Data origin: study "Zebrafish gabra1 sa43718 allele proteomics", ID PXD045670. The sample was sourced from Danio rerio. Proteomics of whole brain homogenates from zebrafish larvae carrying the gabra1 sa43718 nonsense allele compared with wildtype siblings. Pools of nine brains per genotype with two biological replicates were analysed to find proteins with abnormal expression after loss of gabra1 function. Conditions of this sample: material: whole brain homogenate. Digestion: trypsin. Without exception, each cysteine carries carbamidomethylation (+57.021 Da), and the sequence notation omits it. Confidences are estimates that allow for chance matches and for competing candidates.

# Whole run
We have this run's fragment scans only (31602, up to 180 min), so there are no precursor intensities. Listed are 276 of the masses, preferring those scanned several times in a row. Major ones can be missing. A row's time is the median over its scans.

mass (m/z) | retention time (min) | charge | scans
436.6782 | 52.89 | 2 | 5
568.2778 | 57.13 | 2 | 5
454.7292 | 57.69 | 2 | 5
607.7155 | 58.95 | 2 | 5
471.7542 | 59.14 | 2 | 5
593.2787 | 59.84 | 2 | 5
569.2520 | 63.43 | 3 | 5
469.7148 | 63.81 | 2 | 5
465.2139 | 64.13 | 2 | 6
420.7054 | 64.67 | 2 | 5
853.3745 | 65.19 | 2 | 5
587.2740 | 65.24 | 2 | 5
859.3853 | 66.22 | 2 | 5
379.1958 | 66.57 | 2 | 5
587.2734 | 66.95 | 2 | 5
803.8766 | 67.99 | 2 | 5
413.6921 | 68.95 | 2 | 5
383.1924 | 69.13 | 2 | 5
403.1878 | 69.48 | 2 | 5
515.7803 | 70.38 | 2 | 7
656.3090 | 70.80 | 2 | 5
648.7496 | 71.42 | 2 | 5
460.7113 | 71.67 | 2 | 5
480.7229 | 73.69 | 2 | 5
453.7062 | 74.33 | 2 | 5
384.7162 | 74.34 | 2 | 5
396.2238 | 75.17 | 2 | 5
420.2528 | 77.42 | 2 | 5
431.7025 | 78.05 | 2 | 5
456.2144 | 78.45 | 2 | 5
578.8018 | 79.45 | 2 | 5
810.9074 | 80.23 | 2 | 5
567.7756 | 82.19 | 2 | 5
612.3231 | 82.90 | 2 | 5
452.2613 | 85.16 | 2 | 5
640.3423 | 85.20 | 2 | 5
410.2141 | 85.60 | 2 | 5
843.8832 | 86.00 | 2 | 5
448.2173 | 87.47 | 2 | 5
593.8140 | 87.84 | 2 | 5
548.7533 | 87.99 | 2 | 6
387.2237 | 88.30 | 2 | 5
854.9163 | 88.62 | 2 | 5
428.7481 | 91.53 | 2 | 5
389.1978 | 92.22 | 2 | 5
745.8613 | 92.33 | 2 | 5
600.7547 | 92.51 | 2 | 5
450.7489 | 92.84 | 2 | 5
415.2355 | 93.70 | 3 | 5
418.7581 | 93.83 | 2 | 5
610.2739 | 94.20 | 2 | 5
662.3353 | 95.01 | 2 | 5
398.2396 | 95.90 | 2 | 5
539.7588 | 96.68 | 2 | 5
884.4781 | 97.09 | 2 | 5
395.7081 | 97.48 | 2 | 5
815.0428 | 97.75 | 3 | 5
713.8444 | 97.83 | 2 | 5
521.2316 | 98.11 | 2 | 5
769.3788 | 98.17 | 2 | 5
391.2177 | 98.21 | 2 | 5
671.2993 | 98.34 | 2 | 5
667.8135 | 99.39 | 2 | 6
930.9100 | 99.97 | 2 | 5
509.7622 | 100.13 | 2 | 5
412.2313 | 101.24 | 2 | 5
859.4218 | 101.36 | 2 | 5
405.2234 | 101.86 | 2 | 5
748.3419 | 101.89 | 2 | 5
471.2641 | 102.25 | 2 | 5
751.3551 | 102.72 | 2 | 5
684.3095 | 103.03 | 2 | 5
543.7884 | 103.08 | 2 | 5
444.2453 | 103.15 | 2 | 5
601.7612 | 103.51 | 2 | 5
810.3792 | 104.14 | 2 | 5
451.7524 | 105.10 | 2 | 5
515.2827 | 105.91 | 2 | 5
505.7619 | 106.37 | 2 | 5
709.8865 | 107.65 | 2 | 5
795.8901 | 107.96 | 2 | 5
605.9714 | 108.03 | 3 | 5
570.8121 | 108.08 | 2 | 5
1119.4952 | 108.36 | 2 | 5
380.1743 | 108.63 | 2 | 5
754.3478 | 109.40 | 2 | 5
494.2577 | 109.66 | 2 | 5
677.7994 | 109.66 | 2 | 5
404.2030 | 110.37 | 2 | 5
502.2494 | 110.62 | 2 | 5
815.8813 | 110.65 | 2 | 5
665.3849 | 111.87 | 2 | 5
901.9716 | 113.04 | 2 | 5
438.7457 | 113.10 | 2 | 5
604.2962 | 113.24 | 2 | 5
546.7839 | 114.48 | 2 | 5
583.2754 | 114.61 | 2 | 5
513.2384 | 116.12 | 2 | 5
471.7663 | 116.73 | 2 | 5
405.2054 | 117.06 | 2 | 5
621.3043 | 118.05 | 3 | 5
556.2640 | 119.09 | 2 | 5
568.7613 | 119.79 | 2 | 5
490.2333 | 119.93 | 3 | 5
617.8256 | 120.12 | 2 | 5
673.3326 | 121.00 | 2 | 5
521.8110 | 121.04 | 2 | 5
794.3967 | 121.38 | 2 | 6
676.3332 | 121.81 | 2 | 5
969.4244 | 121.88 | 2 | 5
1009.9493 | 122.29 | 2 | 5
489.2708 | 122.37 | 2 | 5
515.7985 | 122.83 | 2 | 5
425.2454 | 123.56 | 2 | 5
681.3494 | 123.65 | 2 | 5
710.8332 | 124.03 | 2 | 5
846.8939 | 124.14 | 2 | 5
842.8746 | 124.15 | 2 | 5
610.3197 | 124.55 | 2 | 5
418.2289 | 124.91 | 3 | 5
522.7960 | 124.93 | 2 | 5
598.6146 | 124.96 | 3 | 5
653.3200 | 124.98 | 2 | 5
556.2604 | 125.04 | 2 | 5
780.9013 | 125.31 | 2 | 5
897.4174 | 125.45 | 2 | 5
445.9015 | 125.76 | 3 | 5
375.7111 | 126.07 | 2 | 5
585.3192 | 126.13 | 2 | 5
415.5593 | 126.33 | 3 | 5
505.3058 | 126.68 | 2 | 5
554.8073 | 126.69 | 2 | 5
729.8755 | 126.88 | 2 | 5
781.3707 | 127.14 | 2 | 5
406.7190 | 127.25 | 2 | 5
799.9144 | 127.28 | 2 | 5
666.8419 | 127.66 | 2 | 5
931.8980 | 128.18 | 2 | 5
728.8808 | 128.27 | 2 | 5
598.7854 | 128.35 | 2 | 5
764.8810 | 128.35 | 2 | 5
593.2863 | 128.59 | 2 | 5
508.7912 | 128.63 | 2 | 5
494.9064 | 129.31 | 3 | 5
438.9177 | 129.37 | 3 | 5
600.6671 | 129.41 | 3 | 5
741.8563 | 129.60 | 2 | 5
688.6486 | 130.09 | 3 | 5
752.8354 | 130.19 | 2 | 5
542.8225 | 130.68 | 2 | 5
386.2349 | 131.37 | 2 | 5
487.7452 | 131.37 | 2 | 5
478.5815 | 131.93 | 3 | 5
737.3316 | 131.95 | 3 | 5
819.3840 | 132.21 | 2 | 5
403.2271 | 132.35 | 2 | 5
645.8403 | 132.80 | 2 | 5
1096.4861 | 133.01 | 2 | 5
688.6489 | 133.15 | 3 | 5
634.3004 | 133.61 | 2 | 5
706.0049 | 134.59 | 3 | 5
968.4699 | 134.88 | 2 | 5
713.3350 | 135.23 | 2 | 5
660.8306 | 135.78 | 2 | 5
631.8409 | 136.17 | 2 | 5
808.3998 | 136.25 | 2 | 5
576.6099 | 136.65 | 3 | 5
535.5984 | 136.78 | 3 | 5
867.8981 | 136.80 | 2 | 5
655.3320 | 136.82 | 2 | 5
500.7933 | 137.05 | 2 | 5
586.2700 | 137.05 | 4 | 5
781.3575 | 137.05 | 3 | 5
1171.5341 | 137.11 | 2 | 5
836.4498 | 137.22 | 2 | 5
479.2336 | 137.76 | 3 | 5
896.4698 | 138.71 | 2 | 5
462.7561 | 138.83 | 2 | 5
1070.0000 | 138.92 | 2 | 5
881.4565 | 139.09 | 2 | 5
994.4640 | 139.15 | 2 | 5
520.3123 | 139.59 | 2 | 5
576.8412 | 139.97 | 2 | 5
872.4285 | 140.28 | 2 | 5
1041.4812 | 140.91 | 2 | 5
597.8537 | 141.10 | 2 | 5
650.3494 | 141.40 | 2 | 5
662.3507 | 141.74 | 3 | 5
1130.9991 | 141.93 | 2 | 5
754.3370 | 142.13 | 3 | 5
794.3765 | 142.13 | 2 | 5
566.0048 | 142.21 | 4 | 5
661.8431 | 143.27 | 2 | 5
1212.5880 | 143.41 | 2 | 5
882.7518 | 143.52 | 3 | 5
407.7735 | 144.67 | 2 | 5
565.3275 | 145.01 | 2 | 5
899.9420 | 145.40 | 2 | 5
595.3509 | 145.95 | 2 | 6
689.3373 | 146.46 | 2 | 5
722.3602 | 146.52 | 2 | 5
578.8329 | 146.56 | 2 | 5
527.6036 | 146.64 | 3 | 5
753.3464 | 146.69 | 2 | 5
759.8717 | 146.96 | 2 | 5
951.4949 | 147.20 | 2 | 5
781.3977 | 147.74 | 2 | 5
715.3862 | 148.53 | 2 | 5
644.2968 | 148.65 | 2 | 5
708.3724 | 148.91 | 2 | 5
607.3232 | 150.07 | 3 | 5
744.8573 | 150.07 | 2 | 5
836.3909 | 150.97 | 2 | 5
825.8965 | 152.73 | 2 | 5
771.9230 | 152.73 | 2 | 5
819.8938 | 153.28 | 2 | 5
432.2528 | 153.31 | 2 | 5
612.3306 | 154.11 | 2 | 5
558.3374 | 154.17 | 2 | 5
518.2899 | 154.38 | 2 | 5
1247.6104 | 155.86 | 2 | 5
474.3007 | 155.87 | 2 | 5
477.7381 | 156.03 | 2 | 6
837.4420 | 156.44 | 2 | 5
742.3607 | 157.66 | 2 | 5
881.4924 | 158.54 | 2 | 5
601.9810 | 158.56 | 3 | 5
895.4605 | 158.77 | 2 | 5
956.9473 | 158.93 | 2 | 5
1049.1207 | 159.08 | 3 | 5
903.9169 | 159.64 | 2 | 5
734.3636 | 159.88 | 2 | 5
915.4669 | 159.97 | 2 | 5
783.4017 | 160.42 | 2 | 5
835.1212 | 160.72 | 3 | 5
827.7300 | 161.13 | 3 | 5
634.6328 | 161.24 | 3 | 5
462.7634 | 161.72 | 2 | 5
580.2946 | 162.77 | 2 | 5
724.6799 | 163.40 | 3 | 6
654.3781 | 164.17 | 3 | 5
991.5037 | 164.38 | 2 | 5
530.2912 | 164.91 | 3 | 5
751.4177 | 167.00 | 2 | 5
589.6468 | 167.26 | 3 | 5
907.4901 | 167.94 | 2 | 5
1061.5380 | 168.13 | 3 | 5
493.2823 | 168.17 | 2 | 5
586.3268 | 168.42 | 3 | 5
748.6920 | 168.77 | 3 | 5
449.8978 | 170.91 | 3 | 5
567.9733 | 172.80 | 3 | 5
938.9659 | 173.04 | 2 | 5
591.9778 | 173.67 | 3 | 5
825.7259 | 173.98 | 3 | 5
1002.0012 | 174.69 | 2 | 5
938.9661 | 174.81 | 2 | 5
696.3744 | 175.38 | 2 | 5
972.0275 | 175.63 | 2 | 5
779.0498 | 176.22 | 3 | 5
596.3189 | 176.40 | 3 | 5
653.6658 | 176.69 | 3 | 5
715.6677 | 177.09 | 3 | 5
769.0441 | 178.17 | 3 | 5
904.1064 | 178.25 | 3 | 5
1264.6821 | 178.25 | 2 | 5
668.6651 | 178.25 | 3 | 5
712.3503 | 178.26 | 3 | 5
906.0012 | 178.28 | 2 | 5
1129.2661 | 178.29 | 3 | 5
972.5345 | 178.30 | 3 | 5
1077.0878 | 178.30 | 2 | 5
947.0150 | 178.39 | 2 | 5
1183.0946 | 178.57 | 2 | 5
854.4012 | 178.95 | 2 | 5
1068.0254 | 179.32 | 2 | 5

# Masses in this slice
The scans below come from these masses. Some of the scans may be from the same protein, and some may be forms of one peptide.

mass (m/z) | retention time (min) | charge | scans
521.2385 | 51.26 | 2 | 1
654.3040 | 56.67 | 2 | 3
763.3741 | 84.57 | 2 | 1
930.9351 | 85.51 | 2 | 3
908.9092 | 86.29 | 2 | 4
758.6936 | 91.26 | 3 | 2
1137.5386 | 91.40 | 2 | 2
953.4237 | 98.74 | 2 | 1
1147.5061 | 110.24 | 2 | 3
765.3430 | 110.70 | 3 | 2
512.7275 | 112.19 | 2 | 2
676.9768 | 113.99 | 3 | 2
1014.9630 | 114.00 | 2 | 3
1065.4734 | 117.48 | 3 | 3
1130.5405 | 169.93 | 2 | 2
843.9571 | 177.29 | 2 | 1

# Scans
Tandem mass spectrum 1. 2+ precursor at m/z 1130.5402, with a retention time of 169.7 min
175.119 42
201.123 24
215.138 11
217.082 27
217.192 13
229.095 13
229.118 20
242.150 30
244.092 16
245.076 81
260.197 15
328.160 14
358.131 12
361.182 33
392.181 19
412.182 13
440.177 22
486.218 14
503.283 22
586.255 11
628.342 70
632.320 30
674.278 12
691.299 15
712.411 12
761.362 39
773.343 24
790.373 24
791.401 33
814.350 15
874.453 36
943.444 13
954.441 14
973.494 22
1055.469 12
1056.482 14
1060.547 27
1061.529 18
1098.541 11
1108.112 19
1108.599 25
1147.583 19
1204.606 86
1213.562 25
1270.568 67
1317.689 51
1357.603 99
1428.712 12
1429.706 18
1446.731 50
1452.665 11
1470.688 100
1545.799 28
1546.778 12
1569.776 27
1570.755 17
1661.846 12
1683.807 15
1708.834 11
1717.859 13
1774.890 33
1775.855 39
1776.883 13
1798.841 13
Assignment: DELQGGDVELGSSVLEENELK
Confidence: 99%
Ions assigned: 260.197 y2, 503.283 y4, 632.320 y5, 761.362 y6, 874.453 y7, 1060.547 y9, 1147.583 y10, 1204.606 y11, 1317.689 y12, 1446.731 y13, 1545.799 y14, 1717.859 y16, 1774.890 y17, 245.076 b2, 486.218 b4, 814.350 b8, 1056.482 b10, 1428.712 y13-H2O, 1429.706 y13-NH3, 943.444 y18-NH3(2+), 217.082 a2, 201.123 int. VE-CO, 229.118 int. VE, 242.150 int. LQ, 244.092 int. EN

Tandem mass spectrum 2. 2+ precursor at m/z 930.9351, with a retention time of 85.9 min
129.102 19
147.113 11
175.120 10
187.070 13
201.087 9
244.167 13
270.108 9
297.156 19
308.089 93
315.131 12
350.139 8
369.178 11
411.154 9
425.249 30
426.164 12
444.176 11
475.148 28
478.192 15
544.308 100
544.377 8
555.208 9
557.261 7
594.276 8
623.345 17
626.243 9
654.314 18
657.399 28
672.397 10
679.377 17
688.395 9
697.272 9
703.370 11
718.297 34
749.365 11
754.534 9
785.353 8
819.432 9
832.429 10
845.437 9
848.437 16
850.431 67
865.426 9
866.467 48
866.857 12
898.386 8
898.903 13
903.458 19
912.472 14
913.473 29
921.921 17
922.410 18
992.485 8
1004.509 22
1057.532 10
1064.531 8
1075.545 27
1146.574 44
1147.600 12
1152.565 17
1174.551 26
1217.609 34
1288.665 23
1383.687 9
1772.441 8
Assignment: EAEGGEAAAATAENGEQKK
Confidence: 99%
Ions assigned: 147.113 y1, 703.370 y6, 832.429 y7, 903.458 y8, 1004.509 y9, 1075.545 y10, 1146.574 y11, 1217.609 y12, 1288.665 y13, 201.087 b2, 444.176 b5, 129.102 y1-H2O, 1057.532 y10-H2O, 426.164 b5-H2O, 555.208 b6-H2O, 626.243 b7-H2O, 697.272 b8-H2O, 921.921 prec-H2O(2+), 922.410 prec-NH3(2+), 315.131 int. AEN

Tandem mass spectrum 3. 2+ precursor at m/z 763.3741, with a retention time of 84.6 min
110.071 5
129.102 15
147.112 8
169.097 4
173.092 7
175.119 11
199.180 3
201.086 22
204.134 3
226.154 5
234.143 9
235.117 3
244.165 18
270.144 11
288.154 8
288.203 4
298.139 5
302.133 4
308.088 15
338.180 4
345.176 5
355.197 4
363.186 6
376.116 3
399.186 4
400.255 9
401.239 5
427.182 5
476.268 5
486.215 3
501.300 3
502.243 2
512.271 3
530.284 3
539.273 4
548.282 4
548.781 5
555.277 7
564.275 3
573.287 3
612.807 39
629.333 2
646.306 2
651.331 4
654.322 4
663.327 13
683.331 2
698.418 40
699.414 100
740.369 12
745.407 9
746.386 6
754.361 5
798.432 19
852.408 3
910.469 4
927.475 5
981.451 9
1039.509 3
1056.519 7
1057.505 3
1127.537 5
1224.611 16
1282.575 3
Assignment: AETPAEEPKAEEPK
Confidence: 99%
Ions assigned: 147.112 y1, 244.165 y2, 502.243 y4, 573.287 y5, 798.432 y7, 927.475 y8, 1056.519 y9, 564.275 y10(2+), 1224.611 y11, 612.807 y11(2+), 663.327 y12(2+), 201.086 b2, 302.133 b3, 399.186 b4, 1282.575 b12, 129.102 y1-H2O, 226.154 y2-H2O, 355.197 y3-H2O, 555.277 y5-H2O, 654.322 y12-H2O(2+), 173.092 a2, 754.361 prec-H2O(2+), 270.144 int. TPA, 298.139 int. PAE, 427.182 int. PAEE

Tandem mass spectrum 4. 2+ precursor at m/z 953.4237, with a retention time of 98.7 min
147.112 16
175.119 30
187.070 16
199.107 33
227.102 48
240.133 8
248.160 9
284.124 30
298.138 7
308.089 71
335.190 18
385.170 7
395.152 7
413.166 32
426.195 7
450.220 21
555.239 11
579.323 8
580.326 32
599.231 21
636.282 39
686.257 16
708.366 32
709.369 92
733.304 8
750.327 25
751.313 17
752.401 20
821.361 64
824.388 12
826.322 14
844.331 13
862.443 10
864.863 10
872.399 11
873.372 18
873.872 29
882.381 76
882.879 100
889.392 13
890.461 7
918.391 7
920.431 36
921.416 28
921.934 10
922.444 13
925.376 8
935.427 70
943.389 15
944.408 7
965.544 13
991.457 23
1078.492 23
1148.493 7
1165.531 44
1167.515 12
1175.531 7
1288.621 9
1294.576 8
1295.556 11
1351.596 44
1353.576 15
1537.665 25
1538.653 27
Assignment: AAPEGEGESSAVANGEDSTK
Confidence: 99%
Ions assigned: 147.112 y1, 248.160 y2, 335.190 y3, 450.220 y4, 636.282 y6, 750.327 y7, 821.361 y8, 920.431 y9, 991.457 y10, 1078.492 y11, 1165.531 y12, 1294.576 y13, 1351.596 y14, 1537.665 y16, 882.381 y18(2+), 240.133 b3, 426.195 b5, 555.239 b6, 733.304 y7-NH3, 1148.493 y12-NH3, 873.372 y18-H2O(2+), 873.872 y18-NH3(2+), 944.408 prec-H2O(2+), 284.124 int. PEG, 298.138 int. APE, 413.166 int. PEGE, 599.231 int. PEGEGE, 882.879 y18(2+)+i

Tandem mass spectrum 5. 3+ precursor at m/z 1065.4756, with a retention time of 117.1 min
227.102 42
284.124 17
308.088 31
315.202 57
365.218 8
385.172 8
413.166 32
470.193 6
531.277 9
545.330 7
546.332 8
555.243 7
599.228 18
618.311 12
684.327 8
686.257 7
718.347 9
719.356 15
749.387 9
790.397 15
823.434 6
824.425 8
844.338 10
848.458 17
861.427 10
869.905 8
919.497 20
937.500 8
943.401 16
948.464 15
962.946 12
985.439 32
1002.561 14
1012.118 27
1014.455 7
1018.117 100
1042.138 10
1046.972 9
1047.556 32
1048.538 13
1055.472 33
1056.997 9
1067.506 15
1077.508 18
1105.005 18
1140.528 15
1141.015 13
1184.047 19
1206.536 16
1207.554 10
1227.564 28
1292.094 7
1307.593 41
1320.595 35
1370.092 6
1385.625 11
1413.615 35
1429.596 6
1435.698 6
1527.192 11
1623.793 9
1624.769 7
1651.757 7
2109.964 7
Against scan 4, this peptide measures about 1288.57 Da heavier. The peaks in common include scan 4's b6. Moved by the same mass: scan 4's y1 to 1435.698 (y14 here), y3 to 1623.793 (y16 here), y8 to 2109.964 (y21 here).
Assignment: AAPEGEGESSAVANGEDSTKTEESAATSSEPAK
Confidence: 99%
Ions assigned: 315.202 y3, 531.277 y5, 618.311 y6, 719.356 y7, 790.397 y8, 861.427 y9, 948.464 y10, 1077.508 y11, 1206.536 y12, 1307.593 y13, 1435.698 y14, 718.347 y14(2+), 1623.793 y16, 869.905 y17(2+), 962.946 y19(2+), 2109.964 y21, 1055.472 y21(2+), 1105.005 y22(2+), 1140.528 y23(2+), 1184.047 y24(2+), 1227.564 y25(2+), 1292.094 y26(2+), 1320.595 y27(2+), 1413.615 y29(2+), 1018.117 y31(3+), 555.243 b6, 1046.972 y21-NH3(2+), 227.102 int. PE, 284.124 int. PEG, 385.172 int. SEPA, 413.166 int. PEGE, 599.228 int. PEGEGE

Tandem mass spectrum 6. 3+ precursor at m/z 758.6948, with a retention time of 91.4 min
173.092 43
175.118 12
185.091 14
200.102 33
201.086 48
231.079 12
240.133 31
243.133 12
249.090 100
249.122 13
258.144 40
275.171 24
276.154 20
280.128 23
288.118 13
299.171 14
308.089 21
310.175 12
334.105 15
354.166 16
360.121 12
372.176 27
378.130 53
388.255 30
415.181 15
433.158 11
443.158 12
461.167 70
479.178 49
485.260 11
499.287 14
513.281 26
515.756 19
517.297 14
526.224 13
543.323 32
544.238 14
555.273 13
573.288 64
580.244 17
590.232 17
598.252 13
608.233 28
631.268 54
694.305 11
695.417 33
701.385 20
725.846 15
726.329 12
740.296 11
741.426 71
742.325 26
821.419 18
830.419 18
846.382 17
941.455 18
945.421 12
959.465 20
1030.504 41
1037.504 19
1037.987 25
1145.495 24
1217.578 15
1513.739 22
Assignment: AESSEEKPASEVAEEKPAEEK
Confidence: 99%
Ions assigned: 276.154 y2, 573.288 y5, 701.385 y6, 830.419 y7, 959.465 y8, 1030.504 y9, 515.756 y9(2+), 1513.739 y14, 821.419 y15(2+), 1037.504 y19(2+), 201.086 b2, 288.118 b3, 1145.495 b11, 258.144 y2-H2O, 555.273 y5-H2O, 941.455 y8-H2O, 173.092 a2, 433.158 int. ESSE

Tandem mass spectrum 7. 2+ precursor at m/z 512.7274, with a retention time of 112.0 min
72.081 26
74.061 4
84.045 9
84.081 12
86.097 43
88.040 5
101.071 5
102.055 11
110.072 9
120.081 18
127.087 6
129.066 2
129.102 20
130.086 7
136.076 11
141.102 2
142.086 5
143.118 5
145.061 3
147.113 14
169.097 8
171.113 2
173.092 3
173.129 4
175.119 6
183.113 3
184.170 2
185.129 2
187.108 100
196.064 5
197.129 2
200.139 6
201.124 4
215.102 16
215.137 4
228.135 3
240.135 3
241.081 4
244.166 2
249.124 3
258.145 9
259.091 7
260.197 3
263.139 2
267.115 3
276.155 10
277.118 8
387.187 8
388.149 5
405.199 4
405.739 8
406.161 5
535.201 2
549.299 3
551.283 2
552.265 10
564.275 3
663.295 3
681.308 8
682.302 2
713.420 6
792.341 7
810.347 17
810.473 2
Assignment: DVEEFEEK
Confidence: 99%
Ions assigned: 147.113 y1, 276.155 y2, 405.199 y3, 552.265 y4, 681.308 y5, 810.347 y6, 215.102 b2, 129.102 y1-H2O, 130.086 y1-NH3, 258.145 y2-H2O, 387.187 y3-H2O, 663.295 y5-H2O, 792.341 y6-H2O, 88.040 a1, 187.108 a2, 241.081 int. EE-H2O, 249.124 int. EF-CO, 259.091 int. EE, 277.118 int. EF, 388.149 int. EEF-H2O, 406.161 int. EEF, 535.201 int. EEFE, 72.081 imm. V, 84.045 imm. E-H2O, 84.081 imm. K-NH3, 102.055 imm. E, 120.081 imm. F

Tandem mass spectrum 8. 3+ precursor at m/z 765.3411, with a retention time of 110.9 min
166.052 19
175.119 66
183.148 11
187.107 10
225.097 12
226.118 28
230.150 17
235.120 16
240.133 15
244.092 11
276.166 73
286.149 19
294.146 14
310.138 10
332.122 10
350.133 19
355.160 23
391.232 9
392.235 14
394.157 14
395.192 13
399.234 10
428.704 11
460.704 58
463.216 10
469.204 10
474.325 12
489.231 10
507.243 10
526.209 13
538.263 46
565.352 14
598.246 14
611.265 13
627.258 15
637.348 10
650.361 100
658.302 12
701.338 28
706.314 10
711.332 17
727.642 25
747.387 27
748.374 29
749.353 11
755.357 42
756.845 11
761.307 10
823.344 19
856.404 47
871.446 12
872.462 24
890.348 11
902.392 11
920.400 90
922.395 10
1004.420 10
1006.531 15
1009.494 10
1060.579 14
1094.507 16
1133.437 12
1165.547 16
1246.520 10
Assignment: IPQENEYENEKPPDSETKM(ox)
Confidence: 90%
Ions assigned: 166.052 y1, 294.146 y2, 395.192 y3, 611.265 y5, 823.344 y7, 920.400 y8, 460.704 y8(2+), 727.642 y18(3+), 711.332 b6, 1246.520 b10, 230.150 y2-CH4SO, 856.404 y8-CH4SO, 902.392 y8-H2O, 428.704 y8-CH4SO(2+), 183.148 a2, 310.138 int. PPD, 355.160 int. PQE, 469.204 int. PQEN, 526.209 int. PPDSE, 598.246 int. PQENE, 627.258 int. PPDSET, 658.302 int. PDSETK, 761.307 int. PQENEY

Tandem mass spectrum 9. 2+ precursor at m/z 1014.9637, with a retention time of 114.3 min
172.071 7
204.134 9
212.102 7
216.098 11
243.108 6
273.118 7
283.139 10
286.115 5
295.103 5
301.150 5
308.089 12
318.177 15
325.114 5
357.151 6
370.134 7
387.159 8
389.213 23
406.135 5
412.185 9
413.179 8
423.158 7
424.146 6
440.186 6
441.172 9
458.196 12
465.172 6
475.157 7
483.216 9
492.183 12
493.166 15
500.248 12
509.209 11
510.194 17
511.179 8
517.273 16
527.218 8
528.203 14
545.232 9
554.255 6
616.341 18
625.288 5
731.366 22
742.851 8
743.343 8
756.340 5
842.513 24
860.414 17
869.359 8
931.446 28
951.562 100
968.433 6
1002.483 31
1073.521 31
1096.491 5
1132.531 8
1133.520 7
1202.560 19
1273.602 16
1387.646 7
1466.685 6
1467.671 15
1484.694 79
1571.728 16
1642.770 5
Assignment: TNGNASPNAEAAAEDVQANGK
Confidence: 99%
Ions assigned: 204.134 y2, 318.177 y3, 389.213 y4, 517.273 y5, 616.341 y6, 731.366 y7, 860.414 y8, 931.446 y9, 1002.483 y10, 1073.521 y11, 1202.560 y12, 1273.602 y13, 1387.646 y14, 1484.694 y15, 742.851 y15(2+), 1571.728 y16, 1642.770 y17, 216.098 b2, 273.118 b3, 387.159 b4, 458.196 b5, 545.232 b6, 301.150 y3-NH3, 500.248 y5-NH3, 1466.685 y15-H2O, 1467.671 y15-NH3, 370.134 b4-NH3, 440.186 b5-H2O, 441.172 b5-NH3, 527.218 b6-H2O, 528.203 b6-NH3, 172.071 int. NG, 212.102 int. PN, 243.108 int. GNA, 283.139 int. PNA, 286.115 int. NGN, 357.151 int. NGNA, 412.185 int. PNAE, 483.216 int. PNAEA, 554.255 int. PNAEAA

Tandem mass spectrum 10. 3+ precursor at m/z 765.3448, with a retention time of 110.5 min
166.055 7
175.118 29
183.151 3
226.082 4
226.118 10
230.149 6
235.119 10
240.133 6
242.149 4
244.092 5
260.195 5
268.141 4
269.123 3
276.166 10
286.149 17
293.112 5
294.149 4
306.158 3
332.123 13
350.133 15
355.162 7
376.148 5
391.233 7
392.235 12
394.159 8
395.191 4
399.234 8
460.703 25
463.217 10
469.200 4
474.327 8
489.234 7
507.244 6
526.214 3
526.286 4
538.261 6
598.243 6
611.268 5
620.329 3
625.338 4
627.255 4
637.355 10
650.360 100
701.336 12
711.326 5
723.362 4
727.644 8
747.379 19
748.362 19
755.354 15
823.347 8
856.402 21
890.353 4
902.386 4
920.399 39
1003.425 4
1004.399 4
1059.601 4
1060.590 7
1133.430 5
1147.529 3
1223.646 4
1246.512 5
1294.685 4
The same precursor as scan 8 and at about the same time. Recurring here: that scan's y1, y2, y3, y5, y7, y8, y8(2+) and y18(3+).
Assignment: IPQENEYENEKPPDSETKM(ox)
Confidence: 99%
Ions assigned: 166.055 y1, 294.149 y2, 395.191 y3, 611.268 y5, 823.347 y7, 920.399 y8, 460.703 y8(2+), 727.644 y18(3+), 711.326 b6, 1003.425 b8, 1246.512 b10, 230.149 y2-CH4SO, 856.402 y8-CH4SO, 902.386 y8-H2O, 183.151 a2

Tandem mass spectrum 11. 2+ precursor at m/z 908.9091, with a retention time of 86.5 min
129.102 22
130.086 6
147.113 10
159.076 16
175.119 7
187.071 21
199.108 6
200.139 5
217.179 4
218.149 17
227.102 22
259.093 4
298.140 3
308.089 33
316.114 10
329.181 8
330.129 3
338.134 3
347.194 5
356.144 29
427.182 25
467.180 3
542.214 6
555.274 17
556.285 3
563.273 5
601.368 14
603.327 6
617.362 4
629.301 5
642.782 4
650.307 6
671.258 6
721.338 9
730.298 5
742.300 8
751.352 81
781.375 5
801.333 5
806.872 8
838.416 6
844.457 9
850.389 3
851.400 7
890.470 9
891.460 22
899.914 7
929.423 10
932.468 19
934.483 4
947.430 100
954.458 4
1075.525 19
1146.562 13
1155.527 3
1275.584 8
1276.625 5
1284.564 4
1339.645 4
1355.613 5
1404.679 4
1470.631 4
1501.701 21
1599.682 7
Assignment: DAEPEEAKPEASSEEAK
Confidence: 99%
Ions assigned: 147.113 y1, 218.149 y2, 347.194 y3, 563.273 y5, 650.307 y6, 721.338 y7, 850.389 y8, 947.430 y9, 1075.525 y10, 1146.562 y11, 1275.584 y12, 1501.701 y14, 751.352 y14(2+), 851.400 y16(2+), 187.071 b2, 316.114 b3, 542.214 b5, 671.258 b6, 742.300 b7, 1470.631 b14, 1599.682 b15, 129.102 y1-H2O, 130.086 y1-NH3, 200.139 y2-H2O, 329.181 y3-H2O, 929.423 y9-H2O, 629.301 y12-H2O(2+), 806.872 y15-H2O(2+), 427.182 b8-NH3(2+), 159.076 a2, 899.914 prec-H2O(2+), 199.108 int. EP-CO, 227.102 int. EP, 259.093 int. EE, 298.140 int. AEP, 330.129 int. EEA, 338.134 int. EPE-H2O, 356.144 int. EPE

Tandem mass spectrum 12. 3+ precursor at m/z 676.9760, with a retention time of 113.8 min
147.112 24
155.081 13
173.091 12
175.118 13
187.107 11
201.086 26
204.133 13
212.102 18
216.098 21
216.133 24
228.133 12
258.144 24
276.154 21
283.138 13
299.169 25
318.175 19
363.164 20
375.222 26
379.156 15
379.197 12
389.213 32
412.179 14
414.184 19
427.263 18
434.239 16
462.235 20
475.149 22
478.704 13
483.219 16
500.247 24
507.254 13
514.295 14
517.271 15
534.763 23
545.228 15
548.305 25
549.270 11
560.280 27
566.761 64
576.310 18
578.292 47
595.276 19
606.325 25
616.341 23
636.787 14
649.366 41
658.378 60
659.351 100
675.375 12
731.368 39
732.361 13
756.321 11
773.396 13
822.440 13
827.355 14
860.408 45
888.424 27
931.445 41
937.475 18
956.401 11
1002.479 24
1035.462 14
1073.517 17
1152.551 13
Same neutral mass as scan 9, at another charge. Recurring here: that scan's y4, y5, y6, y7, y8, y9, y10 and y11.
Assignment: TNGNASPNAEAAAEDVQANGK
Confidence: 99%
Ions assigned: 147.112 y1, 204.133 y2, 318.175 y3, 389.213 y4, 517.271 y5, 616.341 y6, 731.368 y7, 860.408 y8, 931.445 y9, 1002.479 y10, 1073.517 y11, 216.098 b2, 545.228 b6, 756.321 b8, 827.355 b9, 956.401 b10, 187.107 y2-NH3, 500.247 y5-NH3, 283.138 int. PNA, 299.169 int. VQA, 412.179 int. PNAE, 483.219 int. PNAEA

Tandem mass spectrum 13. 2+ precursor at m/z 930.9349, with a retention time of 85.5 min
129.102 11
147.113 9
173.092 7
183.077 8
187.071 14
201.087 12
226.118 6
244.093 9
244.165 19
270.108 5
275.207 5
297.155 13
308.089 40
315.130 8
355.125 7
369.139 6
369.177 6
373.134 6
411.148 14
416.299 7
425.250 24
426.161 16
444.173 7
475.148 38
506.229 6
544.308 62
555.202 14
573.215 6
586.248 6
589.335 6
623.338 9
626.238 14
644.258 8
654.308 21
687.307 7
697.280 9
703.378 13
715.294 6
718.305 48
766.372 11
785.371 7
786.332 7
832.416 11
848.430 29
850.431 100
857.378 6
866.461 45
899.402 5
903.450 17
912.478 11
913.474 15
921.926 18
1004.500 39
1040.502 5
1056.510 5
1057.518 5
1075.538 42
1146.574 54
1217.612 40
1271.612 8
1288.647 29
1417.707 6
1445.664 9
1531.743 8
The same precursor as scan 2 and at about the same time. Shared peaks include that scan's y6, y7, y8, y9, y10, y11, y12 and y13.
Assignment: EAEGGEAAAATAENGEQKK
Confidence: 99%
Ions assigned: 147.113 y1, 275.207 y2, 589.335 y5, 703.378 y6, 832.416 y7, 903.450 y8, 1004.500 y9, 1075.538 y10, 1146.574 y11, 1217.612 y12, 1288.647 y13, 1417.707 y14, 1531.743 y16, 766.372 y16(2+), 201.087 b2, 444.173 b5, 573.215 b6, 644.258 b7, 715.294 b8, 786.332 b9, 129.102 y1-H2O, 1057.518 y10-H2O, 1271.612 y13-NH3, 183.077 b2-H2O, 369.139 b4-H2O, 426.161 b5-H2O, 555.202 b6-H2O, 626.238 b7-H2O, 697.280 b8-H2O, 173.092 a2, 921.926 prec-H2O(2+), 187.071 int. EG, 244.093 int. EN, 315.130 int. AEN, 373.134 int. EGGE

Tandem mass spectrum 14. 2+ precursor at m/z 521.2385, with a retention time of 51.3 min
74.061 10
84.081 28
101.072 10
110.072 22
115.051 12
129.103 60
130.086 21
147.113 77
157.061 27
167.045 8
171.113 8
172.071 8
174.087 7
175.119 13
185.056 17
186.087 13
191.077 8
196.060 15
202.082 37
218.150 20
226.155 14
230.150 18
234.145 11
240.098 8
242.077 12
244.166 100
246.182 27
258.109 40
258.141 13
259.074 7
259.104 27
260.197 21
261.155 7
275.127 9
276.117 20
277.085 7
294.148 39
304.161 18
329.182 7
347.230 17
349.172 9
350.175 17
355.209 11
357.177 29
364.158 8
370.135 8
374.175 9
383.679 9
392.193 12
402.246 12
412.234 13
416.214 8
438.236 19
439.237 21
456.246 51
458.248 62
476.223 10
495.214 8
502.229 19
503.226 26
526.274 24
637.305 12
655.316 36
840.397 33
Assignment: SNGQENGHAK
Confidence: 99%
Ions assigned: 147.113 y1, 218.150 y2, 355.209 y3, 412.234 y4, 526.274 y5, 655.316 y6, 392.193 y7(2+), 840.397 y8, 202.082 b2, 259.104 b3, 129.103 y1-H2O, 130.086 y1-NH3, 637.305 y6-H2O, 383.679 y7-NH3(2+), 185.056 b2-NH3, 242.077 b3-NH3, 370.135 b4-NH3, 174.087 a2, 84.081 imm. K-NH3, 101.072 imm. Q, 110.072 imm. H

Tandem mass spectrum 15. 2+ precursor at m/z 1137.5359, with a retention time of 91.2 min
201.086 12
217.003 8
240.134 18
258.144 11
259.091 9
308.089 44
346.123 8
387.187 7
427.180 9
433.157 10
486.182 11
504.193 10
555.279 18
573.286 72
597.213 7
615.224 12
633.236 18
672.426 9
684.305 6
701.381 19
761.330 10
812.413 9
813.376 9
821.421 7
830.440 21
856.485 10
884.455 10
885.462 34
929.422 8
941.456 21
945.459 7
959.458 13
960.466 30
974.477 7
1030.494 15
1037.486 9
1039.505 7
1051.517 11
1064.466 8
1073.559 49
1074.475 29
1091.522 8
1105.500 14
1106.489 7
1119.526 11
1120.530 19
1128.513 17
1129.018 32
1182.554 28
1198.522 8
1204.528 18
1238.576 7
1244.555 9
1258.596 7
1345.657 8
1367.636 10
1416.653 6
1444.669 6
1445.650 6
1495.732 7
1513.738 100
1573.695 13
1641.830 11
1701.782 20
The same neutral mass as scan 6, in a different charge state and at about the same time. Shared peaks include scan 6's b2, y5, y6, y8, y9, y14, y15(2+) and y19(2+).
Assignment: AESSEEKPASEVAEEKPAEEK
Confidence: 99%
Ions assigned: 573.286 y5, 701.381 y6, 830.440 y7, 959.458 y8, 1030.494 y9, 1258.596 y11, 1345.657 y12, 1513.738 y14, 1641.830 y15, 821.421 y15(2+), 1037.486 y19(2+), 201.086 b2, 504.193 b5, 633.236 b6, 761.330 b7, 929.422 b9, 1244.555 b12, 1444.669 b14, 1573.695 b15, 1701.782 b16, 1064.466 b20(2+), 258.144 y2-H2O, 387.187 y3-H2O, 555.279 y5-H2O, 812.413 y7-H2O, 941.456 y8-H2O, 1495.732 y14-H2O, 486.182 b5-H2O, 615.224 b6-H2O, 1416.653 a14, 1128.513 prec-H2O(2+), 1129.018 prec-NH3(2+), 259.091 int. EE, 346.123 int. SEE, 427.180 int. PAEE, 433.157 int. ESSE

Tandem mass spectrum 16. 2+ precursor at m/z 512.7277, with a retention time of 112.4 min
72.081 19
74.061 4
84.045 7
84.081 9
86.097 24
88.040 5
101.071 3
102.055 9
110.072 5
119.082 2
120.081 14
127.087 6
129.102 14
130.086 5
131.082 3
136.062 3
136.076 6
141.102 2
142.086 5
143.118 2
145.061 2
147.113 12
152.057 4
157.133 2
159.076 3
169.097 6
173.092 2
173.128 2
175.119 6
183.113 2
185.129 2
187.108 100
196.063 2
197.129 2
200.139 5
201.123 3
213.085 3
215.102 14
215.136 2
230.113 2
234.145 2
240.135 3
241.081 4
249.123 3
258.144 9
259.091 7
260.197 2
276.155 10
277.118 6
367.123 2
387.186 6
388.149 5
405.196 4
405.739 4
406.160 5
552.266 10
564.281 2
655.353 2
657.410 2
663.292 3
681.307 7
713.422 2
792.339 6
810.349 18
The same precursor as scan 7 and at about the same time. Recurring here: that scan's b2, y1, y2, y3, y4, y5 and y6.
Assignment: DVEEFEEK
Confidence: 99%
Ions assigned: 147.113 y1, 276.155 y2, 405.196 y3, 552.266 y4, 681.307 y5, 810.349 y6, 215.102 b2, 129.102 y1-H2O, 130.086 y1-NH3, 258.144 y2-H2O, 387.186 y3-H2O, 663.292 y5-H2O, 792.339 y6-H2O, 88.040 a1, 187.108 a2, 241.081 int. EE-H2O, 249.123 int. EF-CO, 259.091 int. EE, 277.118 int. EF, 388.149 int. EEF-H2O, 406.160 int. EEF, 72.081 imm. V, 84.045 imm. E-H2O, 84.081 imm. K-NH3, 102.055 imm. E, 120.081 imm. F

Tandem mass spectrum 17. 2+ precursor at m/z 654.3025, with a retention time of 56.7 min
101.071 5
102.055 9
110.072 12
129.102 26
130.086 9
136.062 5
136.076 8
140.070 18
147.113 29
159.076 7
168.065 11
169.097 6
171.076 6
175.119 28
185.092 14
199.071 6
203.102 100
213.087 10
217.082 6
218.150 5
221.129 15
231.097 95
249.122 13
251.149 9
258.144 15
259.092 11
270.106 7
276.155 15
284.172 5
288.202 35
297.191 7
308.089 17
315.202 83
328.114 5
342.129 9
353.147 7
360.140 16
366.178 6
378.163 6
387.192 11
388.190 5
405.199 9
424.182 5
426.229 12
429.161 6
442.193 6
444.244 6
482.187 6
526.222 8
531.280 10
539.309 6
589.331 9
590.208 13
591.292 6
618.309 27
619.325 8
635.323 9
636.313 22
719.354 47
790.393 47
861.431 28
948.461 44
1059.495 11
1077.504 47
Relative to scan 5, this peptide measures about 1886.81 Da lighter. Shared peaks include scan 5's y3, y5, y6, y7, y8, y9, y10 and y11.
Assignment: TEESAATSSEPAK
Confidence: 99%
Ions assigned: 147.113 y1, 218.150 y2, 315.202 y3, 444.244 y4, 531.280 y5, 618.309 y6, 719.354 y7, 790.393 y8, 861.431 y9, 948.461 y10, 1077.504 y11, 231.097 b2, 360.140 b3, 129.102 y1-H2O, 130.086 y1-NH3, 297.191 y3-H2O, 426.229 y4-H2O, 1059.495 y11-H2O, 213.087 b2-H2O, 342.129 b3-H2O, 429.161 b4-H2O, 203.102 a2, 159.076 int. SA, 169.097 int. PA, 199.071 int. ES-H2O, 217.082 int. ES, 259.092 int. EE, 102.055 imm. E

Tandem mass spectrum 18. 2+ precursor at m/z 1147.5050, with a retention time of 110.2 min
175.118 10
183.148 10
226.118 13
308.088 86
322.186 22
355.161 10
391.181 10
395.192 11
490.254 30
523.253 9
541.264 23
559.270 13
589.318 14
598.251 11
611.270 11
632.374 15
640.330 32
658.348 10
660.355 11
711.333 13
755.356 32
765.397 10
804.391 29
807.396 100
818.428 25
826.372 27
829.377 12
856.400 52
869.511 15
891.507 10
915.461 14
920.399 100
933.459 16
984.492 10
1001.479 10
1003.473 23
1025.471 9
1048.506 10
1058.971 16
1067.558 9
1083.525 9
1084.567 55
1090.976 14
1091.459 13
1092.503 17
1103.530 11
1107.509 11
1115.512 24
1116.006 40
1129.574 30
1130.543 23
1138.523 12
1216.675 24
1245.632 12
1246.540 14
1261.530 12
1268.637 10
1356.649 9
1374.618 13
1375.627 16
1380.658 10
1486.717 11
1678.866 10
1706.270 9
The same neutral mass as scan 8, in a different charge state. Recurring here: that scan's b6, b10, y3, y5 and y8.
Assignment: IPQENEYENEKPPDSETKM(ox)
Confidence: 90%
Ions assigned: 395.192 y3, 611.270 y5, 920.399 y8, 1048.506 y9, 1090.976 y18(2+), 711.333 b6, 1246.540 b10, 1374.618 b11, 1058.971 y18-CH4SO(2+), 856.400 b7-H2O, 183.148 a2, 1115.512 prec-CH4SO(2+), 1138.523 prec-H2O(2+), 1116.006 prec-CH4SO(2+)+i, 1375.627 b11+i

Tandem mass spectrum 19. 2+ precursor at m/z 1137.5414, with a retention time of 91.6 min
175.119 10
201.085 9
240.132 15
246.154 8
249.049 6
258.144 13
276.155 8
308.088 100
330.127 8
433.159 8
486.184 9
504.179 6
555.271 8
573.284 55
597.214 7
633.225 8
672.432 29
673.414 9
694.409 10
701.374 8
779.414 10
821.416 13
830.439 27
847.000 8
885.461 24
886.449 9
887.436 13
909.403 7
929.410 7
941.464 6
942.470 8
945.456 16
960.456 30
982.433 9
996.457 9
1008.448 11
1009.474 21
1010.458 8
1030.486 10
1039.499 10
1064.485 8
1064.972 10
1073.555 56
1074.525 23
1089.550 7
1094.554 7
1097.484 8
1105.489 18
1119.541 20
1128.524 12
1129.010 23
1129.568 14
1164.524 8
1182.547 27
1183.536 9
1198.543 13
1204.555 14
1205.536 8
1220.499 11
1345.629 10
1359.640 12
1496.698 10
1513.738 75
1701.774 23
The same neutral mass as scan 6, at another charge and at about the same time. Recurring here: scan 6's b2, y2, y5, y6, y9, y14 and y15(2+).
Assignment: AESSEEKPASEVAEEKPAEEK
Confidence: 90%
Ions assigned: 276.155 y2, 573.284 y5, 701.374 y6, 830.439 y7, 1030.486 y9, 1129.568 y10, 1345.629 y12, 1513.738 y14, 821.416 y15(2+), 201.085 b2, 633.225 b6, 929.410 b9, 1701.774 b16, 1064.485 b20(2+), 258.144 y2-H2O, 555.271 y5-H2O, 941.464 y8-H2O, 1496.698 y14-NH3, 486.184 b5-H2O, 1128.524 prec-H2O(2+), 1129.010 prec-NH3(2+), 330.127 int. AEE

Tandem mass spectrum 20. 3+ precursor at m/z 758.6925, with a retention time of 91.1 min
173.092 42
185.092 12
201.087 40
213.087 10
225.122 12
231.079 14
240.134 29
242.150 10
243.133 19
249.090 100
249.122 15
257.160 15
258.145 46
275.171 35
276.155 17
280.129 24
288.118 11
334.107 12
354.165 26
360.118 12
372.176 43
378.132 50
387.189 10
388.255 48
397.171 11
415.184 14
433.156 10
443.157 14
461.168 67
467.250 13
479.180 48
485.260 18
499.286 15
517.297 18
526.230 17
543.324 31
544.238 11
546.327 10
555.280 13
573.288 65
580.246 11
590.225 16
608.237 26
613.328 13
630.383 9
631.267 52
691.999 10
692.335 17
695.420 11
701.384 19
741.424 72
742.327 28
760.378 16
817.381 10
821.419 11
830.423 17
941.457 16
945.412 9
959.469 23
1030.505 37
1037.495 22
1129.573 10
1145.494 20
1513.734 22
The same neutral mass as scan 15, in a different charge state and at about the same time. Recurring here: scan 15's y5, y6, y7, y8, y9, y14, y15(2+) and y19(2+).
Assignment: AESSEEKPASEVAEEKPAEEK
Confidence: 99%
Ions assigned: 276.155 y2, 573.288 y5, 701.384 y6, 830.423 y7, 959.469 y8, 1030.505 y9, 1129.573 y10, 1513.734 y14, 821.419 y15(2+), 1037.495 y19(2+), 691.999 y19(3+), 201.087 b2, 288.118 b3, 1145.494 b11, 258.145 y2-H2O, 387.189 y3-H2O, 555.280 y5-H2O, 941.457 y8-H2O, 173.092 a2, 433.156 int. ESSE, 692.335 y19(3+)+i

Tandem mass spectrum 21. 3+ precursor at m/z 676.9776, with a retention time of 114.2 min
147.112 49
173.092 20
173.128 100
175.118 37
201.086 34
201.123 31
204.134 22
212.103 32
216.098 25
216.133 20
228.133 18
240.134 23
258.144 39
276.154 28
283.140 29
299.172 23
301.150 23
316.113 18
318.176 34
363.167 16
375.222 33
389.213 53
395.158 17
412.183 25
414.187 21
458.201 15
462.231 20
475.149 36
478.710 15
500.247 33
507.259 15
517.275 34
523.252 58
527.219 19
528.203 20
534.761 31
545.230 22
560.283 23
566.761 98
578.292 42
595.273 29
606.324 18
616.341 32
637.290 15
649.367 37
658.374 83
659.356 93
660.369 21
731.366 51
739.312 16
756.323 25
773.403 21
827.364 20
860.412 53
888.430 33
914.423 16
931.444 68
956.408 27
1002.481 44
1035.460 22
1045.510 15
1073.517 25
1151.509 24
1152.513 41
The same neutral mass as scan 9, at another charge and at about the same time. Shared peaks include that scan's y4, y5, y6, y7, y8, y9, y10 and y11.
Assignment: TNGNASPNAEAAAEDVQANGK
Confidence: 99%
Ions assigned: 147.112 y1, 204.134 y2, 318.176 y3, 389.213 y4, 517.275 y5, 616.341 y6, 731.366 y7, 860.412 y8, 931.444 y9, 1002.481 y10, 1073.517 y11, 216.098 b2, 458.201 b5, 545.230 b6, 756.323 b8, 827.364 b9, 956.408 b10, 301.150 y3-NH3, 500.247 y5-NH3, 914.423 y9-NH3, 527.219 b6-H2O, 528.203 b6-NH3, 1151.509 b13-H2O, 283.140 int. PNA, 299.172 int. VQA, 316.113 int. AED, 412.183 int. PNAE

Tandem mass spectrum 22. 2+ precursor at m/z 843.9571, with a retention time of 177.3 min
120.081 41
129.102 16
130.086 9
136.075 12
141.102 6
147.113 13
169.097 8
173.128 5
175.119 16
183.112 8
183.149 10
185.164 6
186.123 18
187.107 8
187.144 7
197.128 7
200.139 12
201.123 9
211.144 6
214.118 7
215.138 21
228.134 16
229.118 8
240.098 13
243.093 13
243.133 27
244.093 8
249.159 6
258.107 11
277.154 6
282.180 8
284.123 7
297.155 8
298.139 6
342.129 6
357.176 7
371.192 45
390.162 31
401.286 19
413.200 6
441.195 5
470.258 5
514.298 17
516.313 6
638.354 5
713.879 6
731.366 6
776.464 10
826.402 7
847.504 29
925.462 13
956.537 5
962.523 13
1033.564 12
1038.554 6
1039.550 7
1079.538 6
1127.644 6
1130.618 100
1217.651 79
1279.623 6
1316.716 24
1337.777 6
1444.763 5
Assignment: IEQVSPADAFLDLIR
Confidence: 99%
Ions assigned: 175.119 y1, 401.286 y3, 516.313 y4, 776.464 y6, 847.504 y7, 962.523 y8, 1033.564 y9, 1130.618 y10, 1217.651 y11, 1316.716 y12, 1444.763 y13, 243.133 b2, 371.192 b3, 470.258 b4, 713.879 y13-H2O(2+), 215.138 a2, 141.102 int. PA-CO, 169.097 int. PA, 187.107 int. VS, 200.139 int. QV-CO, 201.123 int. LD-CO, 228.134 int. QV, 229.118 int. LD, 240.098 int. EQ-H2O, 258.107 int. EQ, 284.123 int. PAD, 357.176 int. EQV, 120.081 imm. F

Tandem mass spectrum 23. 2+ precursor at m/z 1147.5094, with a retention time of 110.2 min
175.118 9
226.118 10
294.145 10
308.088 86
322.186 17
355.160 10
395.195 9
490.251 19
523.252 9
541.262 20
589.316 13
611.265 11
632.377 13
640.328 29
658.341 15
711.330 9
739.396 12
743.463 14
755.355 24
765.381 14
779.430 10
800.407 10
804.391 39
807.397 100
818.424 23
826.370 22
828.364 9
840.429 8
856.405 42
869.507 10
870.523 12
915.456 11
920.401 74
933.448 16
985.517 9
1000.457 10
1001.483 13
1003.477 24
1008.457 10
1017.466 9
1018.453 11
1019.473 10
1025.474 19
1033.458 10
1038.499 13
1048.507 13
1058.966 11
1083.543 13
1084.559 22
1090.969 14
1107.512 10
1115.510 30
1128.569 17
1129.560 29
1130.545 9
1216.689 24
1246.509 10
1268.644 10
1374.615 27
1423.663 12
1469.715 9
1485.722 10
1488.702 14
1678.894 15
The same neutral mass as scan 8, at another charge. Recurring here: scan 8's b6, b10, y2, y3, y5 and y8.
Assignment: IPQENEYENEKPPDSETKM(ox)
Confidence: 90%
Ions assigned: 294.145 y2, 395.195 y3, 611.265 y5, 920.401 y8, 1048.507 y9, 1090.969 y18(2+), 711.330 b6, 1246.509 b10, 1374.615 b11, 856.405 y8-CH4SO, 1058.966 y18-CH4SO(2+), 1115.510 prec-CH4SO(2+)

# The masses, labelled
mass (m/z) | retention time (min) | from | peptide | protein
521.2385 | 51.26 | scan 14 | SNGQENGHAK | marcksb
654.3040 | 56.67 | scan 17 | TEESAATSSEPAK | marcksb
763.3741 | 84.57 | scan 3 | AETPAEEPKAEEPK | marcksb
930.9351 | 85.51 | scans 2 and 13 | EAEGGEAAAATAENGEQKK | marcksb
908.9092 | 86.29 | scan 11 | DAEPEEAKPEASSEEAK | marcksb
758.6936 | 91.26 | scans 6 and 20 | AESSEEKPASEVAEEKPAEEK | marcksb
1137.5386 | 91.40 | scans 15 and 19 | AESSEEKPASEVAEEKPAEEK | marcksb
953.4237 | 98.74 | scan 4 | AAPEGEGESSAVANGEDSTK | marcksb
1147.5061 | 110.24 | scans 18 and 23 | IPQENEYENEKPPDSETKM(ox) | slc1a3b
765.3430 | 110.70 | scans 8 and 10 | IPQENEYENEKPPDSETKM(ox) | slc1a3b
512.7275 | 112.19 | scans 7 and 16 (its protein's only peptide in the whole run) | DVEEFEEK | g3bp2a (rests on one peptide)
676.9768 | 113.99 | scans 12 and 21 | TNGNASPNAEAAAEDVQANGK | marcksb
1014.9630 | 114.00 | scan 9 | TNGNASPNAEAAAEDVQANGK | marcksb
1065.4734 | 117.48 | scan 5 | AAPEGEGESSAVANGEDSTKTEESAATSSEPAK | marcksb
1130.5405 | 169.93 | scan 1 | DELQGGDVELGSSVLEENELK | slc1a3b
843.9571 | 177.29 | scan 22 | IEQVSPADAFLDLIR | slc1a3b

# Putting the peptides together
- Scans 1, 8, 10, 18, 22 and 23: 3 peptides of Amino acid transporter (slc1a3b, D7RVS0). These scans cover residues 161-175, 493-513 and 519-537 of its 537 residues.
- Scans 2, 3, 4, 5, 6, 9, 11, 12, 13, 14, 15, 17, 19, 20 and 21: 9 peptides of Myristoylated alanine-rich C-kinase substrate (marcksb, F6NXD5). These scans cover residues 26-56, 78-110 and 135-205 of its 227 residues.